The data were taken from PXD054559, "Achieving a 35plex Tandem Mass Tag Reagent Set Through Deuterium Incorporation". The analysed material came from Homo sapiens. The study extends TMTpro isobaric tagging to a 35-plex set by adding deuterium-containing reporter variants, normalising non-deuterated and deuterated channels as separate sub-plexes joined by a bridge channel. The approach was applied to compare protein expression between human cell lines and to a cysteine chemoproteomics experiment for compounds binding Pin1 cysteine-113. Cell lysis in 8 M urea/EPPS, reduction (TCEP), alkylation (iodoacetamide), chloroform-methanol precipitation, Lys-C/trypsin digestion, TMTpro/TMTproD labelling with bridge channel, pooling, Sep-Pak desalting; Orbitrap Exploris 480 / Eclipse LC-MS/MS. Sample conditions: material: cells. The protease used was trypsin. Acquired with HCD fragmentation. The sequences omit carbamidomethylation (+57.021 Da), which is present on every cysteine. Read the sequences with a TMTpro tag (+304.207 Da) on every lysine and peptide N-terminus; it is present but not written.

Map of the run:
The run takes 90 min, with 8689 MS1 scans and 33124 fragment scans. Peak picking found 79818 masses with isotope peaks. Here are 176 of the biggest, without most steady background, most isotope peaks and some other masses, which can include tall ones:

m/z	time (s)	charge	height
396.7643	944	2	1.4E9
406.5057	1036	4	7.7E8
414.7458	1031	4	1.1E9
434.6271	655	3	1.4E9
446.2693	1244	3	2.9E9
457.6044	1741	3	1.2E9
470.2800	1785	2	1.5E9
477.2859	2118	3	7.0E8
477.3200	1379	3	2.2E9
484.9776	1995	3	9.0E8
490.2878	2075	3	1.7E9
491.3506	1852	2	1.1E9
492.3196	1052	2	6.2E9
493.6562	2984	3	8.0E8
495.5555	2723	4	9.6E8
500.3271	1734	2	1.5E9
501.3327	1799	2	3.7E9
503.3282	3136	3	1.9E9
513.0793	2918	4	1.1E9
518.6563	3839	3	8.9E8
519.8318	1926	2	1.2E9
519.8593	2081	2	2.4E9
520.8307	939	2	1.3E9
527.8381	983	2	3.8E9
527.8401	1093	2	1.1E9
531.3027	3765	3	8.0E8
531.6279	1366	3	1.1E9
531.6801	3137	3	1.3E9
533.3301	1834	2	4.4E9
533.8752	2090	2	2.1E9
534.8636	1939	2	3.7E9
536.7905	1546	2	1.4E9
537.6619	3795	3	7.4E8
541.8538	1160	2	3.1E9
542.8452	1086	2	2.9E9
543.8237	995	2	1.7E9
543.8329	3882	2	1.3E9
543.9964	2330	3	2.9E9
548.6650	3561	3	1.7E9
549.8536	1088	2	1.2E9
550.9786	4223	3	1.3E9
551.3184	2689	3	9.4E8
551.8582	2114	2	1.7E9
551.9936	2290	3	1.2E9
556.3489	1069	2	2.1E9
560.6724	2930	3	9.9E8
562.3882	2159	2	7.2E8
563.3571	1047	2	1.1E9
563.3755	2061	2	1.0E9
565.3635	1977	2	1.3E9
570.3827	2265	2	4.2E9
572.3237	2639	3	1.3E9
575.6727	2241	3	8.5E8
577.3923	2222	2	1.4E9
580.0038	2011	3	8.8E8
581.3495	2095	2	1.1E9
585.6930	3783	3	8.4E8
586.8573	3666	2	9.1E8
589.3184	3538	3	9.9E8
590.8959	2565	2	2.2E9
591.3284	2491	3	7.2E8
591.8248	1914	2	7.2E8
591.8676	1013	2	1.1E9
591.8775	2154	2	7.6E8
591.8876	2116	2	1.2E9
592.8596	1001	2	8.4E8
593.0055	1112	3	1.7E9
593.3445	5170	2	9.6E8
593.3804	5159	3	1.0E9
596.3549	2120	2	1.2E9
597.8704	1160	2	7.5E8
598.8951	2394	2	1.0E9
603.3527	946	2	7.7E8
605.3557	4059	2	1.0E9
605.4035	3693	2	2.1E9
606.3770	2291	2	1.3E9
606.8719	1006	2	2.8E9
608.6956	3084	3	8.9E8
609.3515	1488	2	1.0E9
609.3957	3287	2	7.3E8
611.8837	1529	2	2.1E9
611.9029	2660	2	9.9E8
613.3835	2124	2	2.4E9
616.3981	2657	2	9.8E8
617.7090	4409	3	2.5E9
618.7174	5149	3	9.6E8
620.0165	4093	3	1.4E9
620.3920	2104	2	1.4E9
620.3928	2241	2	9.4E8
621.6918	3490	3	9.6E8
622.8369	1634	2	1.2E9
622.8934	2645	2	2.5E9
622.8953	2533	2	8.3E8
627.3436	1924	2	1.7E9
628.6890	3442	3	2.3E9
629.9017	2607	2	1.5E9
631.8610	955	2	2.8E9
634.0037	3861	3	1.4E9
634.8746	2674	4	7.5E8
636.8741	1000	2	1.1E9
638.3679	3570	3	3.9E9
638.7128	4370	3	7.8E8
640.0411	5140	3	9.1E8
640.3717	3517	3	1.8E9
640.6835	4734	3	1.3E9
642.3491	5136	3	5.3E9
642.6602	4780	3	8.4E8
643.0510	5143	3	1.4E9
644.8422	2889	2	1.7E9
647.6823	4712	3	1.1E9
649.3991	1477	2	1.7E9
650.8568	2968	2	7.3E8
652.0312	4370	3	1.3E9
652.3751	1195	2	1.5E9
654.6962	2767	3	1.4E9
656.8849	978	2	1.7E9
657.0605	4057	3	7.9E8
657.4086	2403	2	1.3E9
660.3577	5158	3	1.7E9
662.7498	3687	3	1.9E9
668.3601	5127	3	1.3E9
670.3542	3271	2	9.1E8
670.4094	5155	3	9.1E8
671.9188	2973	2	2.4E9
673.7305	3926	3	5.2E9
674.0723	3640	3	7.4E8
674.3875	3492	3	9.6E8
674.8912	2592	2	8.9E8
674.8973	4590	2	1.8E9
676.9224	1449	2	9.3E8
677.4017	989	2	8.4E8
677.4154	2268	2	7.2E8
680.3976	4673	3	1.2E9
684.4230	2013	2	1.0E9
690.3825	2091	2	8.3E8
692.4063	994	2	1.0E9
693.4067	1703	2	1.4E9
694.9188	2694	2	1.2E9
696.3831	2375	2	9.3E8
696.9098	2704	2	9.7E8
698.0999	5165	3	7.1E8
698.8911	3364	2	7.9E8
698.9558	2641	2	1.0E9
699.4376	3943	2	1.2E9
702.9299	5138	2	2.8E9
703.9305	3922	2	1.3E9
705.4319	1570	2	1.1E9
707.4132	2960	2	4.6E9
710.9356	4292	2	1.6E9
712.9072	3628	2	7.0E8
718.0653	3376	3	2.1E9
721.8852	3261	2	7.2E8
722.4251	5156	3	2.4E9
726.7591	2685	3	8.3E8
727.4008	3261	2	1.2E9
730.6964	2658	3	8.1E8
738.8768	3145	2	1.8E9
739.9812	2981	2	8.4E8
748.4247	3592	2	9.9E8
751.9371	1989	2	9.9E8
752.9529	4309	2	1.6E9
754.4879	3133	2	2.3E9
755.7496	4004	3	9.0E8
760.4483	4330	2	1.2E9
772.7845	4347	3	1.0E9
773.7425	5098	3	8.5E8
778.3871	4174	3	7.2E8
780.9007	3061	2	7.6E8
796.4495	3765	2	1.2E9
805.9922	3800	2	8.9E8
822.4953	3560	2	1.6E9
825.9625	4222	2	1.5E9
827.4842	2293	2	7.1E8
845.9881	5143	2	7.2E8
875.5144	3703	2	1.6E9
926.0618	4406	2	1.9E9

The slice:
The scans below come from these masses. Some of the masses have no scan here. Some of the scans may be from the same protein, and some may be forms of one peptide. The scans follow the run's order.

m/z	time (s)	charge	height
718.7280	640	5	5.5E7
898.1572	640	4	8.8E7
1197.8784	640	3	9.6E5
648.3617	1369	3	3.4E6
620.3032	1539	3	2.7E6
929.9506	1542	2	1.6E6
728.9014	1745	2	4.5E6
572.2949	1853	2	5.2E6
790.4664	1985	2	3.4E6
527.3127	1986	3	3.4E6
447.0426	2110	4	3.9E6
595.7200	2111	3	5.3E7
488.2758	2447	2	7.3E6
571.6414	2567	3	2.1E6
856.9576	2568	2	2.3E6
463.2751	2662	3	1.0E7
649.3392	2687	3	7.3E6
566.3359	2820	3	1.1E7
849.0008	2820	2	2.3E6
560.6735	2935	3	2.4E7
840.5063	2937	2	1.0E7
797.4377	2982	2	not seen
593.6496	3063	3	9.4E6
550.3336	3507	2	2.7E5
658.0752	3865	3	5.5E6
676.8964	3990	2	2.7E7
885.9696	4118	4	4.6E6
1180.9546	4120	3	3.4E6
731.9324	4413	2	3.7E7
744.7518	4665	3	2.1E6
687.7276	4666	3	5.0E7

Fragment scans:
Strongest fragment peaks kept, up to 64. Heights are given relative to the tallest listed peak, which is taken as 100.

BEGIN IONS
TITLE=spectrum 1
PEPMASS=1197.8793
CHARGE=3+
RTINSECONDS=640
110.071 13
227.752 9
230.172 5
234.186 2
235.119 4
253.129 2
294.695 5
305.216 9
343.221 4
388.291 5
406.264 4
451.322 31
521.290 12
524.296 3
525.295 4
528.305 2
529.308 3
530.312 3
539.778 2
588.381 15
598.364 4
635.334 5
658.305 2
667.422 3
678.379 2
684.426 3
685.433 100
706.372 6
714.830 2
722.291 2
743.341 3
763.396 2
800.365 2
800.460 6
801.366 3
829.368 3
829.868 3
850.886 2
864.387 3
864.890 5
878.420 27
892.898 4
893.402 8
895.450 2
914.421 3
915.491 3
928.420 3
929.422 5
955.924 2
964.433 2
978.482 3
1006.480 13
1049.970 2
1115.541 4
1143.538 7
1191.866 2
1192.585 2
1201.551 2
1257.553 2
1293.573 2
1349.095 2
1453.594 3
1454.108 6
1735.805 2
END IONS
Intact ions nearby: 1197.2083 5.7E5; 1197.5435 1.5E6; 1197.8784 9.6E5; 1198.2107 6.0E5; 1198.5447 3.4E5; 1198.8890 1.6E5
Interpreted peaks:
685.433 y_3
451.322 y_1
878.420 b_6
588.381 y_2
110.071 imm. H
1006.480 b_7
521.290 b_2
305.216 cleaved tag
893.402 b_19++ M+1
1143.538 b_8
706.372 b_4
800.460 y_4
635.334 b_3
864.890 b_18++ M+1
294.695 y_2++
406.264 b_1
343.221 y_3++
235.119 internal PH
892.898 b_19++
1115.541 a_8
978.482 a_7
667.422 y_3-H2O
928.420 b_20++
864.387 b_18++
915.491 y_5
743.341 b_14++
763.396 b_5
678.379 a_4
714.830 b_13++
800.365 b_16++
539.778 y_6++
1192.585 y_7
Top candidate: TDNAGDQHGGGGGGGGGAGAAGGGGGGENYDDPHK isolated at M+2
Match confidence: 0.80
Next best: TDNAGDQHGGGGGGGGGAGAAGGGGGGEN[+0.9840]YDDPHK isolated at M+1, probability 0.15
Source protein: Heterogeneous nuclear ribonucleoprotein L (HNRNPL, P14866)

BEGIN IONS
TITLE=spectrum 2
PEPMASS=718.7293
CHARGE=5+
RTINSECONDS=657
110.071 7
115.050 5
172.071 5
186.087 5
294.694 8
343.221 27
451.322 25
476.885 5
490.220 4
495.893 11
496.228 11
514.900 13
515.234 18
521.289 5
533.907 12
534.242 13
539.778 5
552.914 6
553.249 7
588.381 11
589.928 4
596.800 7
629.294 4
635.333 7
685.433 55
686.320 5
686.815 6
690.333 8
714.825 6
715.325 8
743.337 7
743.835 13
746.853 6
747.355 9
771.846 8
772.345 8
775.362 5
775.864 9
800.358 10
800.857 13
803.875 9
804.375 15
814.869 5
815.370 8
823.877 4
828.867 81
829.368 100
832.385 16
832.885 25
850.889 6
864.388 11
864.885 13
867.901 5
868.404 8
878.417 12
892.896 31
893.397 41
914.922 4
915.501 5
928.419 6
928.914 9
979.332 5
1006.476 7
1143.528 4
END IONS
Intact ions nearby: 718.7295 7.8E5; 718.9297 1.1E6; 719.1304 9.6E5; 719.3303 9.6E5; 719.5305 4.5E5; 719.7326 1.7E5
Interpreted peaks:
829.368 b_17++ M+1
828.867 b_17++
685.433 y_3
893.397 b_19++ M+1
892.896 b_19++
343.221 y_3++
832.885 y_14++ M+1
451.322 y_1
832.385 y_14++
804.375 y_13++ M+1
800.857 b_16++ M+1
864.885 b_18++ M+1
878.417 b_6
864.388 b_18++
588.381 y_2
800.358 b_16++
928.914 b_20++ M+1
803.875 y_13++
775.864 y_12++ M+1
747.355 y_11++ M+1
772.345 b_15++ M+1
715.325 p-NH3^5
868.404 y_15++ M+1
771.846 b_15++
294.694 y_2++
596.800 y_7++
635.333 b_3
110.071 imm. H
743.337 b_14++
1006.476 b_7
714.825 b_13++
928.419 b_20++
746.853 y_11++
686.815 b_12++ M+1
686.320 b_12++
867.901 y_15++
521.289 b_2
775.362 y_12++
172.071 internal GGG
186.087 internal NA
539.778 y_6++
115.050 internal GG
629.294 b_10++
823.877 y_14-NH3++
1143.528 b_8
Top candidate: TDNAGDQHGGGGGGGGGAGAAGGGGGGENYDDPHK
Match confidence: 0.99
Next best: none
Source protein: Heterogeneous nuclear ribonucleoprotein L (HNRNPL, P14866)

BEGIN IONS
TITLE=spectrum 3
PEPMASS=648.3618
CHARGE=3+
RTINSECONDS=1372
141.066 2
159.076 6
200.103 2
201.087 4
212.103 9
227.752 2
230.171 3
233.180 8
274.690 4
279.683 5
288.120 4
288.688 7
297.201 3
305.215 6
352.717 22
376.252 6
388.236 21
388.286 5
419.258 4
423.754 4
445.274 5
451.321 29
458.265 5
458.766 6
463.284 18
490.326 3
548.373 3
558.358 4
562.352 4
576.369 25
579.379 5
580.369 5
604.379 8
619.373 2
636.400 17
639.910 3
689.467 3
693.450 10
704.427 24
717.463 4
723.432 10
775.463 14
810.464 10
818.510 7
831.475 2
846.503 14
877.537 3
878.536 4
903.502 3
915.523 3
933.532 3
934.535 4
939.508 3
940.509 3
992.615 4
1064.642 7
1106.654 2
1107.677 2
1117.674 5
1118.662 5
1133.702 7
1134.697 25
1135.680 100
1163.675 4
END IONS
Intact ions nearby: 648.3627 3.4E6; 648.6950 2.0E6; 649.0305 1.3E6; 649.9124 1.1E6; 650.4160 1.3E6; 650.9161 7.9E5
Interpreted peaks:
451.321 y_1
576.369 b_3
704.427 b_4
463.284 b_2
636.400 y_3
775.463 b_5
846.503 b_6
723.432 y_4
810.464 y_5
818.510 a_6
376.252 b_1
305.215 cleaved tag
579.379 y_2
445.274 b_2-H2O
562.352 y_2-NH3
288.120 internal SAE
558.358 b_3-H2O
934.535 b_7 M+1
548.373 a_3
915.523 b_7-H2O
940.509 y_6 M+1
939.508 y_6
933.532 b_7
619.373 y_3-NH3
Top candidate: ASIQAASAESSGQK
Match confidence: 0.99
Next best: none
Source protein: Deoxynucleotidyltransferase terminal-interacting protein 2 (DNTTIP2, Q5QJE6)

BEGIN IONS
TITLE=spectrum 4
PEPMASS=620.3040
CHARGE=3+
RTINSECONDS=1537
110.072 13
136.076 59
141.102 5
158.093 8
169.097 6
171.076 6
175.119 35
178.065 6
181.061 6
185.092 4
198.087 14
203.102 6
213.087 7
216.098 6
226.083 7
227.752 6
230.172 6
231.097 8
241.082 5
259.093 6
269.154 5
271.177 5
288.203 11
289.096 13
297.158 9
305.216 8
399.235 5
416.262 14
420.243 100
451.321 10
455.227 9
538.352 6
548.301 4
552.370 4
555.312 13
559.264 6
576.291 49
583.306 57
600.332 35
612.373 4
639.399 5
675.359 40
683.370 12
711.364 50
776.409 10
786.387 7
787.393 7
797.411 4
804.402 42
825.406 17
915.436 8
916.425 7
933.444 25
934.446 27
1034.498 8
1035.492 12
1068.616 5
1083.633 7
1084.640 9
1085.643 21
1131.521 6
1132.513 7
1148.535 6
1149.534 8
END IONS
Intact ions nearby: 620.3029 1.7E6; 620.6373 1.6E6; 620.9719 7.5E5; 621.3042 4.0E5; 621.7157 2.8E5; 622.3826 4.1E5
Interpreted peaks:
420.243 b_1
136.076 imm. Y
583.306 b_2
711.364 b_3
576.291 y_4
804.402 y_6
675.359 y_5
175.119 y_1
934.446 y_7 M+1
933.444 y_7
825.406 b_4
416.262 y_3
198.087 internal NT-H2O
555.312 a_2
289.096 internal CQ
683.370 a_3
288.203 y_2
305.216 cleaved tag
1034.498 y_8
1149.534 y_9 M+1
158.093 y_1-NH3
915.436 y_7-H2O
231.097 internal TE
213.087 internal TE-H2O
787.393 y_6-H2O M+1
786.387 y_6-H2O
916.425 y_7-NH3
216.098 internal NT
559.264 y_4-NH3
1148.535 y_9
203.102 internal TE-CO
259.093 internal EE
241.082 internal EE-H2O
271.177 y_2-NH3
399.235 y_3-NH3
797.411 a_4
Top candidate: DYQNTEEVCQLR
Match confidence: 0.99
Next best: none
Source protein: Kinetochore-associated protein 1 (KNTC1, P50748)

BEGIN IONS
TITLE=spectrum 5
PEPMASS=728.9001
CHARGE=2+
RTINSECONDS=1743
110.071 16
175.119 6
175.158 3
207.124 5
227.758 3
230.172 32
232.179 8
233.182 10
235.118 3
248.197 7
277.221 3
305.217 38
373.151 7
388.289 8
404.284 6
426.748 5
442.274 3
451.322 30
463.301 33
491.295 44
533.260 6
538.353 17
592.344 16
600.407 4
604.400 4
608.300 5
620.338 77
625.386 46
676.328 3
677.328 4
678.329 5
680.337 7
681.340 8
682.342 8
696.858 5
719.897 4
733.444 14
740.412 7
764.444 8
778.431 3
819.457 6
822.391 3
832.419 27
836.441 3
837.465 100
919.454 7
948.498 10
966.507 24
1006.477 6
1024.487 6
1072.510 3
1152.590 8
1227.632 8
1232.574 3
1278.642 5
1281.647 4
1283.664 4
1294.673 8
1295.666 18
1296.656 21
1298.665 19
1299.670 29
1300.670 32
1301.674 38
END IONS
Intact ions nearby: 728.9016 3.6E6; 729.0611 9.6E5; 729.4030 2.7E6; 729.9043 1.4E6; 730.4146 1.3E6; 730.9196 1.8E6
Interpreted peaks:
837.465 y_5
620.338 b_2
625.386 y_3
491.295 b_1
305.217 cleaved tag
463.301 a_1
451.322 y_1
832.419 b_4
966.507 y_6
538.353 y_2
592.344 a_2
948.498 y_6-H2O
919.454 b_5
740.412 y_4
1006.477 b_6
819.457 y_5-H2O
719.897 p-H2O++
Top candidate: WEPDSSK
Match confidence: 0.99
Next best: none
Source protein: Kinetochore-associated protein 1 (KNTC1, P50748)

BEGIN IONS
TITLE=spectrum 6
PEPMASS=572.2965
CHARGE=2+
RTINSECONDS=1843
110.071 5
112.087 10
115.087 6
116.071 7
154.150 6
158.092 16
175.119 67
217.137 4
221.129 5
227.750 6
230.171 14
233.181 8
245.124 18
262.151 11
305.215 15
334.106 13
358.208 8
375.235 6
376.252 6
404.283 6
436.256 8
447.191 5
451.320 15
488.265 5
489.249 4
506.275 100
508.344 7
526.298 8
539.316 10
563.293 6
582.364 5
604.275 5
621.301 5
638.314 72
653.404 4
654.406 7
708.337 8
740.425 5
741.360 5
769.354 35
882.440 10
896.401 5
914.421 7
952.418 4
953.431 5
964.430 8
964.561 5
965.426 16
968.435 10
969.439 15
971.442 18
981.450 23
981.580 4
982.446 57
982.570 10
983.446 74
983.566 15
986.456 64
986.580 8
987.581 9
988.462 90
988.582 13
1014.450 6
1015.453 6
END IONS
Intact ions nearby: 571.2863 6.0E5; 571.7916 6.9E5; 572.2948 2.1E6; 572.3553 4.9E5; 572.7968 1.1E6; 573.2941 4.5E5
Interpreted peaks:
506.275 y_4
638.314 b_3
175.119 y_1
769.354 b_4
245.124 y_2-NH3
158.092 y_1-NH3
305.215 cleaved tag
334.106 internal SDM
262.151 y_2
112.087 imm. R-NH3
882.440 b_5
708.337 y_6
358.208 y_3-NH3
436.256 b_1
563.293 p-H2O++
375.235 y_3
488.265 y_4-H2O
741.360 a_4
621.301 y_5
447.191 internal SDML
604.275 y_5-NH3
489.249 y_4-NH3
Top candidate: MSDMLSR
Match confidence: 0.98
Next best: none
Source protein: DDB1- and CUL4-associated factor 6 (DCAF6, Q58WW2)

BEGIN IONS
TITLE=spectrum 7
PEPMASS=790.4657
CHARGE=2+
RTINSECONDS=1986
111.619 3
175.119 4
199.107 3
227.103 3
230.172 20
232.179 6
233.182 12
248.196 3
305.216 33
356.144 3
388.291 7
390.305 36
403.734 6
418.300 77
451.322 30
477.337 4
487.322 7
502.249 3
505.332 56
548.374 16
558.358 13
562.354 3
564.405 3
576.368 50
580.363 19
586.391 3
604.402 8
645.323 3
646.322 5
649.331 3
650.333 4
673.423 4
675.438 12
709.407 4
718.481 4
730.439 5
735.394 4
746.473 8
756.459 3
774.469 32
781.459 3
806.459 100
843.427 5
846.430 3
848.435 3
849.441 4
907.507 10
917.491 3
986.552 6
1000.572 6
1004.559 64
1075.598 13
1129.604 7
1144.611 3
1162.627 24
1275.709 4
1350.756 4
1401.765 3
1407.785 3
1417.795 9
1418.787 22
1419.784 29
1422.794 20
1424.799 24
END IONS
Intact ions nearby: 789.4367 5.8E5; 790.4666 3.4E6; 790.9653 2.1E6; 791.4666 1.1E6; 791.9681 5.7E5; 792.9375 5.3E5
Interpreted peaks:
806.459 y_4
418.300 b_1
1004.559 y_6
505.332 b_2
576.368 b_3
390.305 a_1
305.216 cleaved tag
774.469 b_5
451.322 y_1
1162.627 y_8
580.363 y_2
548.374 a_3
1075.598 y_7
558.358 b_3-H2O
907.507 y_5
746.473 a_5
487.322 b_2-H2O
1129.604 b_8
986.552 y_6-H2O
1000.572 b_7
403.734 y_4++
709.407 y_3
673.423 b_4
477.337 a_2
781.459 p-H2O++
356.144 internal PEE
227.103 internal PE
756.459 b_5-H2O
1144.611 y_8-H2O
562.354 y_2-H2O
199.107 internal PT
Top candidate: ISAPTPEEK
Match confidence: 0.99
Next best: none
Source protein: Cytohesin-1 (CYTH1, Q15438)

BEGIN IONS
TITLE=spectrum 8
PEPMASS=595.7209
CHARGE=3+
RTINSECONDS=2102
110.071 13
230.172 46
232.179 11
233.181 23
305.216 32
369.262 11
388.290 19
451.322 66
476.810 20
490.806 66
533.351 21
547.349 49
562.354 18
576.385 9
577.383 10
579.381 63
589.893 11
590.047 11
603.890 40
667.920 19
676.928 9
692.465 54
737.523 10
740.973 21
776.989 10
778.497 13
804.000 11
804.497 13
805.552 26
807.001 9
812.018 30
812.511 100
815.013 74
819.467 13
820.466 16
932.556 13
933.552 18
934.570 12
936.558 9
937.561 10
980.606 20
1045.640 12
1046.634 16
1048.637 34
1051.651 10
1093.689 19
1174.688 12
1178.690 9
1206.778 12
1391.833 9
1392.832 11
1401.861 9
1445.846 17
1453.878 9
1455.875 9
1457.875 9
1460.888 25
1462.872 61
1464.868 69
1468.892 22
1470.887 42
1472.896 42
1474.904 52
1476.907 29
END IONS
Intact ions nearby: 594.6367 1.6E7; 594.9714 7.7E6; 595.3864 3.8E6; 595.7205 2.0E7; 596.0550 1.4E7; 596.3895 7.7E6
Interpreted peaks:
490.806 b_3++
451.322 y_1
579.381 y_2
692.465 y_3
547.349 b_4++
603.890 b_5++
1048.637 y_6
305.216 cleaved tag
805.552 y_4
980.606 b_3
1093.689 b_4
667.920 b_6++
562.354 y_2-NH3
1206.778 b_5
369.262 b_1++
590.047 p-NH3+++
737.523 b_1
Top candidate: KNELLQK
Match confidence: 0.99
Next best: none
Source protein: Deoxynucleotidyltransferase terminal-interacting protein 2 (DNTTIP2, Q5QJE6) (or a close relative)

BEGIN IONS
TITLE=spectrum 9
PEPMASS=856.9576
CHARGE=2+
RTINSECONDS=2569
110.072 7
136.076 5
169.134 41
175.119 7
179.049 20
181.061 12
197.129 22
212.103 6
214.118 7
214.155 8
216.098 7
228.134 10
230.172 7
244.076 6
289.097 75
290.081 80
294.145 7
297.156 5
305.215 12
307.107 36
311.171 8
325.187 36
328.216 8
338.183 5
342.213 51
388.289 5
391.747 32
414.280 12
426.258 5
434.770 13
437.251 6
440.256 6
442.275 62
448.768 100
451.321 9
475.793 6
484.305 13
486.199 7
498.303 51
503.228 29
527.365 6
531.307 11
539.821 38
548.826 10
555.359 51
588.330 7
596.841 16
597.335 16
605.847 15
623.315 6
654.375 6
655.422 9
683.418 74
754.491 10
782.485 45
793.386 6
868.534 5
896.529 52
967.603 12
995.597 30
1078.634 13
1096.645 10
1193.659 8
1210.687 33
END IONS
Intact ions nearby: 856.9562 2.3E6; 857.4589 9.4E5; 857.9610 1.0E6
Interpreted peaks:
290.081 y_2-NH3
289.097 y_2-H2O
683.418 b_3
442.275 b_1
896.529 b_5
498.303 b_6++
555.359 b_2
782.485 b_4
169.134 internal PV-CO
539.821 b_7-H2O++
307.107 y_2
325.187 internal PVQ
1210.687 b_8
995.597 b_6
503.228 y_4
197.129 internal PV
179.049 y_1
597.335 b_8-NH3++
596.841 b_8-H2O++
605.847 b_8++
1078.634 b_7-H2O
967.603 a_6
305.215 cleaved tag
414.280 a_1
548.826 b_7++
1096.645 b_7
754.491 a_4
228.134 internal QV
655.422 a_3
311.171 internal NPV
1193.659 b_8-NH3
486.199 y_4-NH3
110.072 imm. H
214.118 internal VN
216.098 internal TN
654.375 b_9++
212.103 internal NP
527.365 a_2
868.534 a_5
Top candidate: HLQVNVTNPVQC
Match confidence: 0.99
Next best: none
Source protein: Unconventional myosin-Id (MYO1D, O94832)

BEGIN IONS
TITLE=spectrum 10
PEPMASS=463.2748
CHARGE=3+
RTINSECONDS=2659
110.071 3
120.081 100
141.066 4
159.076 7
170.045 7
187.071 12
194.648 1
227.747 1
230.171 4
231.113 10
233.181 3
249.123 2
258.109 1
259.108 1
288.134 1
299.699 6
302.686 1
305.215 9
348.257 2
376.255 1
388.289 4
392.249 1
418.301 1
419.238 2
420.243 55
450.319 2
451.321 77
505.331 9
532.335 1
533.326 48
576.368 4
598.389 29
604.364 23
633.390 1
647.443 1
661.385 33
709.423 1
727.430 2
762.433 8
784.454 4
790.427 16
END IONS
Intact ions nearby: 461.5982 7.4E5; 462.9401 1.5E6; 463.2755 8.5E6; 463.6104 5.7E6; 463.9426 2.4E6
Interpreted peaks:
120.081 imm. F
451.321 y_1
420.243 b_1
533.326 b_2
661.385 b_4
598.389 y_2
604.364 b_3
790.427 b_5
187.071 internal GE
305.215 cleaved tag
505.331 a_2
762.433 a_5
159.076 internal GE-CO
299.699 y_2++
784.454 y_4
576.368 a_3
727.430 y_3
258.109 internal AGE
633.390 a_4
709.423 y_3-H2O
392.249 a_1
Top candidate: DIAGEFK
Match confidence: 0.99
Next best: none
Source protein: Atlastin-3 (ATL3, Q6DD88)

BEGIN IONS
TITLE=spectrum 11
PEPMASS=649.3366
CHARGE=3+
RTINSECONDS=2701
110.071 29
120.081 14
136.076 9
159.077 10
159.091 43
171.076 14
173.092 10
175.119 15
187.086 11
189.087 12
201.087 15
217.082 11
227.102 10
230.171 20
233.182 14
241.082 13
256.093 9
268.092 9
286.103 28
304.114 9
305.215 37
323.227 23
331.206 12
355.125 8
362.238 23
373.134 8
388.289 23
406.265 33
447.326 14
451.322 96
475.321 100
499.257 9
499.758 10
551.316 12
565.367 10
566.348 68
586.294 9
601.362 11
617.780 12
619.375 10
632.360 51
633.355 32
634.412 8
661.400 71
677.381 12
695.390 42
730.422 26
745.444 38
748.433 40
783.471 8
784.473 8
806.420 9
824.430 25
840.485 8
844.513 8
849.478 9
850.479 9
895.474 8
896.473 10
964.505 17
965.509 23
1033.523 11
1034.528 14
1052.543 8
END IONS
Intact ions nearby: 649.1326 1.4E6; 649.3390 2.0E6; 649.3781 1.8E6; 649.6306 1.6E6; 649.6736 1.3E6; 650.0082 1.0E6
Interpreted peaks:
475.321 b_2
451.322 y_1
661.400 b_3
566.348 y_2
159.091 imm. W
695.390 y_3
748.433 b_4
305.215 cleaved tag
286.103 internal STD-H2O
730.422 b_4-H2O
824.430 y_4
362.238 b_1
964.505 b_6
201.087 internal AE
447.326 a_2
171.076 internal ST-H2O
677.381 y_3-H2O
189.087 internal ST
217.082 internal TD
1033.523 b_7-H2O
159.077 internal SA
173.092 internal AE-CO
304.114 internal STD
806.420 y_4-H2O
850.479 b_5 M+1
849.478 b_5
895.474 y_5
Top candidate: GLWSTDSAEEDK
Match confidence: 0.99
Next best: none
Source protein: M-phase phosphoprotein 8 (MPHOSPH8, Q99549)

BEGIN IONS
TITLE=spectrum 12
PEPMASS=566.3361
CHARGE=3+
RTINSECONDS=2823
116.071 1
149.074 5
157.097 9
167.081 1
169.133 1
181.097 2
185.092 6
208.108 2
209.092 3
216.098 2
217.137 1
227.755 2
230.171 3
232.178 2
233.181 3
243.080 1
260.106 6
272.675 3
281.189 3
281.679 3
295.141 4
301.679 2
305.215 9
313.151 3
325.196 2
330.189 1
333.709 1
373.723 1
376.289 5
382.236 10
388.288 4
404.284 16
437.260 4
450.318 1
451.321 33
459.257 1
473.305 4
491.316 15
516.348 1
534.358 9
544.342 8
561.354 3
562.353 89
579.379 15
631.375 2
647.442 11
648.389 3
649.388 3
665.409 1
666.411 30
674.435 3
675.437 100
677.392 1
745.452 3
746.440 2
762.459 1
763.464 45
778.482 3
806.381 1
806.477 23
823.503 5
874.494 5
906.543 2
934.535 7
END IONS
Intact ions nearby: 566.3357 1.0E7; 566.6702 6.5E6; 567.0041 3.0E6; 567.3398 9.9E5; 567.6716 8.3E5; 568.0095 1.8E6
Interpreted peaks:
675.437 b_4
562.353 b_3
763.464 y_4
451.321 y_1
666.411 y_3
806.477 b_5
404.284 b_1
579.379 y_2
491.316 b_2
647.442 a_4
382.236 y_4++
157.097 internal PS-CO
305.215 cleaved tag
534.358 a_3
544.342 b_3-H2O
934.535 b_6
260.106 internal MQ
185.092 internal PS
874.494 y_5-NH3
376.289 a_1
437.260 y_5-H2O++
473.305 b_2-H2O
295.141 internal QPS-H2O
649.388 y_3-NH3
745.452 y_4-H2O
778.482 a_5
281.679 y_2-NH3++
313.151 internal QPS
746.440 y_4-NH3
216.098 internal SQ
325.196 y_3-NH3++
906.543 a_6
333.709 y_3++
373.723 y_4-NH3++
167.081 internal PS-H2O
Top candidate: VSALMQPSQK
Match confidence: 0.99
Next best: none
Source protein: Tensin-3 (TNS3, Q68CZ2)

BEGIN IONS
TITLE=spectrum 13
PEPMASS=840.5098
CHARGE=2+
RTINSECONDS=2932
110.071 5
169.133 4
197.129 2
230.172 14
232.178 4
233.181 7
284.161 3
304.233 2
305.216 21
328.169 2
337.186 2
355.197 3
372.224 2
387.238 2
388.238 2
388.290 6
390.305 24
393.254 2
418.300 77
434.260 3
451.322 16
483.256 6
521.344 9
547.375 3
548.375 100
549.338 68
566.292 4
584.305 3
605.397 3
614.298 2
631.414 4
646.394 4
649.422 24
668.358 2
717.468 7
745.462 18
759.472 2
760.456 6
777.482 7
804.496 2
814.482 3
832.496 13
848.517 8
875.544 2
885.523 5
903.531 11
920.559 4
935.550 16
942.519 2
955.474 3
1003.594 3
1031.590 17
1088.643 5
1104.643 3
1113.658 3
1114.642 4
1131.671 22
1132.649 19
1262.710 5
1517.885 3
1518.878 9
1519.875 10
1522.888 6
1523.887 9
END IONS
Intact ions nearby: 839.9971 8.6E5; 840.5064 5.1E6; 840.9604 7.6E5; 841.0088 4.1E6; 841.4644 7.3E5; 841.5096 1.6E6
Interpreted peaks:
548.375 y_2
418.300 b_1
549.338 b_2
390.305 a_1
649.422 y_3
1131.671 y_8
305.216 cleaved tag
745.462 b_4
1031.590 b_7
451.322 y_1
935.550 y_6
832.496 b_5
903.531 b_6
521.344 a_2
848.517 y_5
777.482 y_4
717.468 a_4
483.256 internal PVSAQ
760.456 y_4-NH3
1262.710 y_9
885.523 b_6-H2O
169.133 internal PV-CO
631.414 y_3-H2O
646.394 b_3
584.305 internal PVSAQT
1113.658 y_8-H2O
284.161 internal PVS
814.482 b_5-H2O
355.197 internal PVSA
1003.594 a_7
328.169 internal MPV
759.472 y_4-H2O
197.129 internal PV
804.496 a_5
Top candidate: LMPVSAQTPK
Match confidence: 0.99
Next best: none
Source protein: M-phase phosphoprotein 8 (MPHOSPH8, Q99549)

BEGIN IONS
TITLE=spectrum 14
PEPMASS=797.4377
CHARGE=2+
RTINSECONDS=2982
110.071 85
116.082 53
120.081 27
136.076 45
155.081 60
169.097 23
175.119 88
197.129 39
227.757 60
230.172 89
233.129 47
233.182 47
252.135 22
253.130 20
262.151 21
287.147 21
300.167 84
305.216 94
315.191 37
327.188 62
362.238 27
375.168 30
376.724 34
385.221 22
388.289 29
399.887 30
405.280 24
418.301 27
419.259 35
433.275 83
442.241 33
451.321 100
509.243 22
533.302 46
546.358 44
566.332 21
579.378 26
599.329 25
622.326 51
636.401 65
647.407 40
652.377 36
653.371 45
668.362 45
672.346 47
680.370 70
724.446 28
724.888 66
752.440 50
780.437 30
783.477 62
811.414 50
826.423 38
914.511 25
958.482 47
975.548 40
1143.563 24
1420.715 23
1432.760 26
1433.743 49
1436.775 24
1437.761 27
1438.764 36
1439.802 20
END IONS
Interpreted peaks:
451.321 y_1
305.216 cleaved tag
680.370 b_3
636.401 y_3
783.477 y_4
811.414 b_4
958.482 b_5
533.302 b_2
652.377 a_3
419.259 b_1
120.081 imm. F
579.378 y_2
914.511 y_5
1143.563 b_7
Top candidate: NNFMFGQK
Match confidence: 0.99
Next best: none
Source protein: Heterogeneous nuclear ribonucleoprotein L (HNRNPL, P14866)

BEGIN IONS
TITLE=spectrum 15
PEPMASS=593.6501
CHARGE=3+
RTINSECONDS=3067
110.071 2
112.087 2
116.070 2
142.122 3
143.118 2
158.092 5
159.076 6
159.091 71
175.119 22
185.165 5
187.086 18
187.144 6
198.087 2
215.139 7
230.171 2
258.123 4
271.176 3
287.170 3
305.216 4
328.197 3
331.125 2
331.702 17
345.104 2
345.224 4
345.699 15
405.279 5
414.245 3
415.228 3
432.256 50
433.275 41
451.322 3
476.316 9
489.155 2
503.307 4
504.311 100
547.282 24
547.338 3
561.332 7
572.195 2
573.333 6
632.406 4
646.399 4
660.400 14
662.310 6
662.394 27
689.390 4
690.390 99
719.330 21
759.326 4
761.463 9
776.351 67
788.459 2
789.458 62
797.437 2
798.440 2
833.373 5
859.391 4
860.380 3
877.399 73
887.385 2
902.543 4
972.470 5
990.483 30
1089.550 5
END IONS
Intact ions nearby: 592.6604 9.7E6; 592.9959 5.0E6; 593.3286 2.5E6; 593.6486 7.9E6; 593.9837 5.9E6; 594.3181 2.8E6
Interpreted peaks:
504.311 b_2
690.390 b_3
877.399 y_9
159.091 imm. W
776.351 y_8
789.458 b_4
432.256 y_4
433.275 b_1
990.483 y_10
662.394 a_3
547.282 y_5
175.119 y_1
719.330 y_7
476.316 a_2
761.463 a_4
215.139 internal IT
187.144 internal IT-CO
662.310 y_6
159.076 internal TG
1089.550 y_11
158.092 y_1-NH3
405.279 a_1
972.470 y_10-H2O
859.391 y_9-H2O
258.123 internal AW
345.224 y_3
759.326 y_8-NH3
902.543 b_5
305.216 cleaved tag
860.380 y_9-NH3
271.176 y_2-NH3
415.228 y_4-NH3
328.197 y_3-NH3
414.245 y_4-H2O
112.087 imm. R-NH3
345.104 internal GGDD
331.125 internal TGGD
Top candidate: QAWVITGGDDSGIR
Match confidence: 0.99
Next best: none
Source protein: tRNA (34-2'-O)-methyltransferase regulator WDR6 (WDR6, Q9NNW5)

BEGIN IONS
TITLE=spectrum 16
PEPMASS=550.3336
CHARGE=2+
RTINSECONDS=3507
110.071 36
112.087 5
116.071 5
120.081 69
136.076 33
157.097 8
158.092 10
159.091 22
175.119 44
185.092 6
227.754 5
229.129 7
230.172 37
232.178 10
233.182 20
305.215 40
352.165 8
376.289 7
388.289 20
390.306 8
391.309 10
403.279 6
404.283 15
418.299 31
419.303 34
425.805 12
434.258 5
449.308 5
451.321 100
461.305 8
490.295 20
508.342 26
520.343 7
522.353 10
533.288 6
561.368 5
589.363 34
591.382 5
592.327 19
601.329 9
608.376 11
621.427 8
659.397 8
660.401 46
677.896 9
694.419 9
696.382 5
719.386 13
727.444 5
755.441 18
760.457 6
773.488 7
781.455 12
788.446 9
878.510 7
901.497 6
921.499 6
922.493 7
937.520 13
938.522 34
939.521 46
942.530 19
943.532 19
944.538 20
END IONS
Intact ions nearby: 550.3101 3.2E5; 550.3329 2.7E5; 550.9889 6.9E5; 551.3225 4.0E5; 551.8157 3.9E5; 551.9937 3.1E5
Interpreted peaks: nothing assigned
Top candidate: no confident match

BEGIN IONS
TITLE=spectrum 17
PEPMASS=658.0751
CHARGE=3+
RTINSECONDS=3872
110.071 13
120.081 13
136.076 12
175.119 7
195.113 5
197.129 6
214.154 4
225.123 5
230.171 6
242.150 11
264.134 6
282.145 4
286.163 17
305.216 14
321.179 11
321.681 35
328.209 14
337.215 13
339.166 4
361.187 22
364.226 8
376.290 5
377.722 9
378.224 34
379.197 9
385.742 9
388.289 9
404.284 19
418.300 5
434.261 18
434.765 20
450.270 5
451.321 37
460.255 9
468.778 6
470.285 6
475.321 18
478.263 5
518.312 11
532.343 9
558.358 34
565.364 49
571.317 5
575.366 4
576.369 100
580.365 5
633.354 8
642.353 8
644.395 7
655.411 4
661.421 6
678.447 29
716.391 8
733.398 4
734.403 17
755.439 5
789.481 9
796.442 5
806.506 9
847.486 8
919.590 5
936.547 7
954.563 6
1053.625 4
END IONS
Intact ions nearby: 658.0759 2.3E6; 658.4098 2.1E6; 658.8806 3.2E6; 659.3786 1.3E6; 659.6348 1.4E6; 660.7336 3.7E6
Interpreted peaks:
576.369 b_3
565.364 y_2
451.321 y_1
558.358 b_3-H2O
678.447 y_3
404.284 b_1
475.321 b_2
305.216 cleaved tag
242.150 internal LQ
789.481 y_4-NH3
806.506 y_4
379.197 internal PPPS
936.547 b_7-H2O
954.563 b_7
264.134 internal PPS-H2O
661.421 y_3-NH3
376.290 a_1
478.263 internal PPPSV
195.113 internal PP
919.590 y_5
214.154 internal LQ-CO
655.411 b_4-H2O
1053.625 b_8
282.145 internal PPS
Top candidate: VATPPPSVLQLNK
Match confidence: 0.99
Next best: none
Source protein: Tensin-3 (TNS3, Q68CZ2)

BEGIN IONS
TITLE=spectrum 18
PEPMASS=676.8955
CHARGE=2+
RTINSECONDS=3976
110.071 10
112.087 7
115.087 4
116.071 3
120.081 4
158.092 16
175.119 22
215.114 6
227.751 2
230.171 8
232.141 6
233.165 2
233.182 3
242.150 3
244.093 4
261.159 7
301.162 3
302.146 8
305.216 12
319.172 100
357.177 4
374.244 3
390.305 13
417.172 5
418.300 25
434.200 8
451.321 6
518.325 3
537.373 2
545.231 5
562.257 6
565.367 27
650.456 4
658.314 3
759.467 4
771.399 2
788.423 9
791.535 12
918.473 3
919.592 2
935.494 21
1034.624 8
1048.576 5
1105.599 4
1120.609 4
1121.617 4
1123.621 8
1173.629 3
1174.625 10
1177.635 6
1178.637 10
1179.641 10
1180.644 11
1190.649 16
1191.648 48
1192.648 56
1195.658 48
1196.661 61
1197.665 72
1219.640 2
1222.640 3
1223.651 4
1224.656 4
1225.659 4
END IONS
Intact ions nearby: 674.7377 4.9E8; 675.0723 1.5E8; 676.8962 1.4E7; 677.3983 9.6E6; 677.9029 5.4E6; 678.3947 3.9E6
Interpreted peaks:
319.172 y_3
565.367 b_2
418.300 b_1
175.119 y_1
935.494 y_8
158.092 y_1-NH3
390.305 a_1
791.535 b_4
305.216 cleaved tag
788.423 y_7
1034.624 b_6
302.146 y_3-NH3
434.200 y_4
261.159 internal FL
112.087 imm. R-NH3
215.114 y_2-NH3
232.141 y_2
562.257 y_5
417.172 y_4-NH3
545.231 y_5-NH3
650.456 a_3
244.093 internal QD
120.081 imm. F
357.177 internal LQD
301.162 y_3-H2O
658.314 y_6-NH3
242.150 internal LQ
374.244 internal FLL
918.473 y_8-NH3
537.373 a_2
233.165 internal FL-CO
919.592 b_5
771.399 y_7-NH3
Top candidate: LFLLQDSGR
Match confidence: 0.99
Next best: none
Source protein: tRNA (34-2'-O)-methyltransferase regulator WDR6 (WDR6, Q9NNW5)

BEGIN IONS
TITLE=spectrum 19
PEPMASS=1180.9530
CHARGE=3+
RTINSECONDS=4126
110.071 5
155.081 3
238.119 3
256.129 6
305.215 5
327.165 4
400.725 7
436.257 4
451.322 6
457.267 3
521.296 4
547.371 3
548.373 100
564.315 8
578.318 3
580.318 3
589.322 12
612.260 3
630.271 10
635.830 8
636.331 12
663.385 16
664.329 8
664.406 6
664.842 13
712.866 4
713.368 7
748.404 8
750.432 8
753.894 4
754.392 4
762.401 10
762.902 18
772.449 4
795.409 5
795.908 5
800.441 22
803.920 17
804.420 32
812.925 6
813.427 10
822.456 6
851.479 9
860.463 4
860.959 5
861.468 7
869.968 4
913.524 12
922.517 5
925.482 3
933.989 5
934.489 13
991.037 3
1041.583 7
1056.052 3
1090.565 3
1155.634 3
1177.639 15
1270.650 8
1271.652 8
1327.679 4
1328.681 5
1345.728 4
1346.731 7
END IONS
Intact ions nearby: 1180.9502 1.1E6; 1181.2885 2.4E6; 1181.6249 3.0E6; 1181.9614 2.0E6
Interpreted peaks:
548.373 y_2
804.420 b_12-NH3++
800.441 b_4
803.920 b_12-H2O++
663.385 b_3
1177.639 y_9
636.331 b_8++ M+1
913.524 b_5
589.322 y_9++
762.401 b_11++
813.427 b_12++ M+1
851.479 y_5
564.315 b_2
635.830 b_8++
1271.652 b_8 M+1
1270.650 b_8
750.432 y_4
713.368 b_10++ M+1
400.725 b_4++
1346.731 y_11 M+1
1041.583 b_6
861.468 b_13-NH3++ M+1
451.322 y_1
256.129 internal SPA
812.925 b_12++
110.071 imm. H
933.989 b_14++
860.959 b_13-NH3++
305.215 cleaved tag
922.517 y_6
1328.681 b_9 M+1
1345.728 y_11
712.866 b_10++
1327.679 b_9
521.296 b_6++
436.257 b_1
772.449 a_4
860.463 b_13-H2O++
327.165 internal APGT
754.392 b_11-NH3++ M+1
753.894 b_11-NH3++
925.482 b_14-NH3++
578.318 b_7++
238.119 internal SPA-H2O
457.267 b_5++
580.318 y_9-H2O++
1155.634 b_7
155.081 internal GP
Top candidate: MQVHIQNDGPVTIELESPAPGTATSDPK
Match confidence: 0.99
Next best: none
Source protein: D-aminoacyl-tRNA deacylase 1 (DTD1, Q8TEA8)

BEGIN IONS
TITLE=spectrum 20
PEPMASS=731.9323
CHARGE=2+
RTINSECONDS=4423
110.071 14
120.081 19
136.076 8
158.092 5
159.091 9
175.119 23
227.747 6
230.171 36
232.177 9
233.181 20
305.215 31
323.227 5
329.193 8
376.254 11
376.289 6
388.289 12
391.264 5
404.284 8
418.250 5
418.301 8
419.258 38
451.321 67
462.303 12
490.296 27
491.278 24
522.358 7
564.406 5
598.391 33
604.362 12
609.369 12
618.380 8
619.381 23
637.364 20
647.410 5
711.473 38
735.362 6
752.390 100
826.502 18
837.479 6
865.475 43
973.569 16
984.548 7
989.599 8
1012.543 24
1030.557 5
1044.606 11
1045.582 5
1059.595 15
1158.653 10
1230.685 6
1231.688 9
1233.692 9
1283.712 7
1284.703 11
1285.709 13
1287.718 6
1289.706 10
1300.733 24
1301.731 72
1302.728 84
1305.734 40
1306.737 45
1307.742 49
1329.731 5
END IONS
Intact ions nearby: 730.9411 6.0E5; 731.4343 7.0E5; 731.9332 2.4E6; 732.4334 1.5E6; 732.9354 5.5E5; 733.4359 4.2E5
Interpreted peaks:
752.390 b_4
451.321 y_1
865.475 b_5
711.473 y_3
419.258 b_1
598.391 y_2
305.215 cleaved tag
490.296 b_2
1012.543 b_6
637.364 b_3
120.081 imm. F
826.502 y_4
973.569 y_5
609.369 a_3
462.303 a_2
1044.606 y_6
984.548 a_6
837.479 a_5
735.362 b_4-NH3
391.264 a_1
Top candidate: NAFDLFK
Match confidence: 0.99
Next best: none
Source protein: M-phase phosphoprotein 8 (MPHOSPH8, Q99549)

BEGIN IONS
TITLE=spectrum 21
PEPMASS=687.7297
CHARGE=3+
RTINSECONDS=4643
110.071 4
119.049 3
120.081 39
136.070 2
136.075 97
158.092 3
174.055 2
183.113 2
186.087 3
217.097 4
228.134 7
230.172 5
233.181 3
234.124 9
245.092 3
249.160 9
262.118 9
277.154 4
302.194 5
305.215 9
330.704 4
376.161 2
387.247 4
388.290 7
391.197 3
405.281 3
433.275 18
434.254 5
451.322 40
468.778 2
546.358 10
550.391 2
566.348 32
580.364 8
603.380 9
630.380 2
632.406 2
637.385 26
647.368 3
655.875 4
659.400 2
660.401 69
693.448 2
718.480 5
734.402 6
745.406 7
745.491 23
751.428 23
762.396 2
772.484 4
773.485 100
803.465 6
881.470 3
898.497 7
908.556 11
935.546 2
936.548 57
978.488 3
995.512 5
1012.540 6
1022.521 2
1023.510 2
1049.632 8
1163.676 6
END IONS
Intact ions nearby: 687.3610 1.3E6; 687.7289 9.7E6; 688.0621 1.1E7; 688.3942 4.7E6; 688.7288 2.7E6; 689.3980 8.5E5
Interpreted peaks:
773.485 b_5
136.075 imm. Y
660.401 b_4
936.548 b_6
451.322 y_1
120.081 imm. F
566.348 y_2
637.385 y_3
751.428 y_4
745.491 a_5
433.275 b_1
908.556 a_6
546.358 b_2
603.380 b_3
305.215 cleaved tag
249.160 internal LY-CO
262.118 internal NF
234.124 internal NF-CO
1049.632 b_7
228.134 internal IN
898.497 y_5
1012.540 y_6
734.402 y_4-NH3
1163.676 b_8
995.512 y_6-NH3
277.154 internal LY
881.470 y_5-NH3
391.197 internal YIN
405.281 a_1
158.092 internal NA-CO
186.087 internal NA
376.161 internal NFN
632.406 a_4
Top candidate: QLGGLYINFNADK
Match confidence: 0.99
Next best: none
Source protein: Deoxynucleotidyltransferase terminal-interacting protein 2 (DNTTIP2, Q5QJE6)

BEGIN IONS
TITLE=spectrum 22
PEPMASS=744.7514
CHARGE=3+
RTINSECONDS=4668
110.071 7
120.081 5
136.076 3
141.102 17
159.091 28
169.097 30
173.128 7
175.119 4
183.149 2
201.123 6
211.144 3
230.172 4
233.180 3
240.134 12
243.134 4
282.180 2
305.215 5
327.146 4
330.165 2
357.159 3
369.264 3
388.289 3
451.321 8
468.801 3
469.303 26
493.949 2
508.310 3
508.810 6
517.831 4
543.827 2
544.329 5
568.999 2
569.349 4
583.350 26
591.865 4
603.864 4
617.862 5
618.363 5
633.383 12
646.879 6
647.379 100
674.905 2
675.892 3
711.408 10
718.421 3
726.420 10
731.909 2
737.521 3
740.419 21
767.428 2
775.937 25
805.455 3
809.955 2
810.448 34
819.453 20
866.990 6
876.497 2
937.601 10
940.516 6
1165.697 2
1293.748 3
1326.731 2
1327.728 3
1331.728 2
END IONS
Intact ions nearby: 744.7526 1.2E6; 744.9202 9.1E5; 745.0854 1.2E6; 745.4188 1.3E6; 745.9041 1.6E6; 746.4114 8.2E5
Interpreted peaks:
647.379 b_6++
469.303 b_3++
937.601 b_3
451.321 y_1
305.215 cleaved tag
737.521 b_1
1293.748 b_6
369.264 b_1++
Top candidate: KAENQNESSQGK
Match confidence: 0.85
Next best: none
Source protein: Serine/threonine-protein kinase tousled-like 1 (TLK1, Q9UKI8)

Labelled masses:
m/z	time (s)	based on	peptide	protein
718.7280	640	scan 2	TDNAGDQHGGGGGGGGGAGAAGGGGGGENYDDPHK	HNRNPL
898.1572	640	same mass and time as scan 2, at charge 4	TDNAGDQHGGGGGGGGGAGAAGGGGGGENYDDPHK	HNRNPL
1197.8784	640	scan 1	TDNAGDQHGGGGGGGGGAGAAGGGGGGENYDDPHK isolated at M+2 (uncertain)	HNRNPL
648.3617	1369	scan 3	ASIQAASAESSGQK	DNTTIP2
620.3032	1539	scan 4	DYQNTEEVCQLR	KNTC1
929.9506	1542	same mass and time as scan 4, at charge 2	DYQNTEEVCQLR	KNTC1
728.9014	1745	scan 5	WEPDSSK	KNTC1
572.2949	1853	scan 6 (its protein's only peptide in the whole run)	MSDMLSR	DCAF6 (rests on one peptide)
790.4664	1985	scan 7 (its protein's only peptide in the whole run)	ISAPTPEEK	CYTH1 (rests on one peptide)
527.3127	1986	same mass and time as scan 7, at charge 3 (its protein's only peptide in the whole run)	ISAPTPEEK	CYTH1 (rests on one peptide)
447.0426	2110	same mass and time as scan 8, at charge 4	KNELLQK	DNTTIP2 (or a close relative)
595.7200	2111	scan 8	KNELLQK	DNTTIP2 (or a close relative)
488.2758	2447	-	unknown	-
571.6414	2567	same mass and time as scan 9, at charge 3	HLQVNVTNPVQC	MYO1D
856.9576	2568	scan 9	HLQVNVTNPVQC	MYO1D
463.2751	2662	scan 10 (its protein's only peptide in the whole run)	DIAGEFK	ATL3 (rests on one peptide)
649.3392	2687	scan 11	GLWSTDSAEEDK	MPHOSPH8
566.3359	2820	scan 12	VSALMQPSQK	TNS3
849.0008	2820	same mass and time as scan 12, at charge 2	VSALMQPSQK	TNS3
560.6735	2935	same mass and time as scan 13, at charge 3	LMPVSAQTPK	MPHOSPH8
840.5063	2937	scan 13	LMPVSAQTPK	MPHOSPH8
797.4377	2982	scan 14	NNFMFGQK	HNRNPL
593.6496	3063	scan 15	QAWVITGGDDSGIR	WDR6
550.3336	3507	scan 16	unknown	-
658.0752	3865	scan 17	VATPPPSVLQLNK	TNS3
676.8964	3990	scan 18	LFLLQDSGR	WDR6
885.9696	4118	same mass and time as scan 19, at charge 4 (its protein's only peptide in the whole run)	MQVHIQNDGPVTIELESPAPGTATSDPK	DTD1 (rests on one peptide)
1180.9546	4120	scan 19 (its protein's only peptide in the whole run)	MQVHIQNDGPVTIELESPAPGTATSDPK	DTD1 (rests on one peptide)
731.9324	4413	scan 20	NAFDLFK	MPHOSPH8
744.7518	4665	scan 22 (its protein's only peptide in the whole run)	KAENQNESSQGK	TLK1 (rests on one peptide)
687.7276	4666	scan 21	QLGGLYINFNADK	DNTTIP2

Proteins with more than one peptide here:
- Scans 1, 2 and 14: 2 peptides of Heterogeneous nuclear ribonucleoprotein L (HNRNPL, P14866). These scans cover residues 63-97 and 441-448 of its 589 residues.
- Scans 3, 8 and 21: 3 peptides of Deoxynucleotidyltransferase terminal-interacting protein 2 (DNTTIP2, Q5QJE6). These scans cover residues 11-24, 572-584 and 600-606 of its 756 residues. 1 of the peptides could also come from a close relative.
- Scans 4 and 5: 2 peptides of Kinetochore-associated protein 1 (KNTC1, P50748). These scans cover residues 233-239 and 675-686 of its 2209 residues.
- Scans 11, 13 and 20: 3 peptides of M-phase phosphoprotein 8 (MPHOSPH8, Q99549). These scans cover residues 378-387, 397-408 and 446-452 of its 860 residues.
- Scans 12 and 17: 2 peptides of Tensin-3 (TNS3, Q68CZ2). These scans cover residues 148-157 and 1212-1224 of its 1445 residues.
- Scans 15 and 18: 2 peptides of tRNA (34-2'-O)-methyltransferase regulator WDR6 (WDR6, Q9NNW5). These scans cover residues 310-323 and 890-898 of its 1121 residues.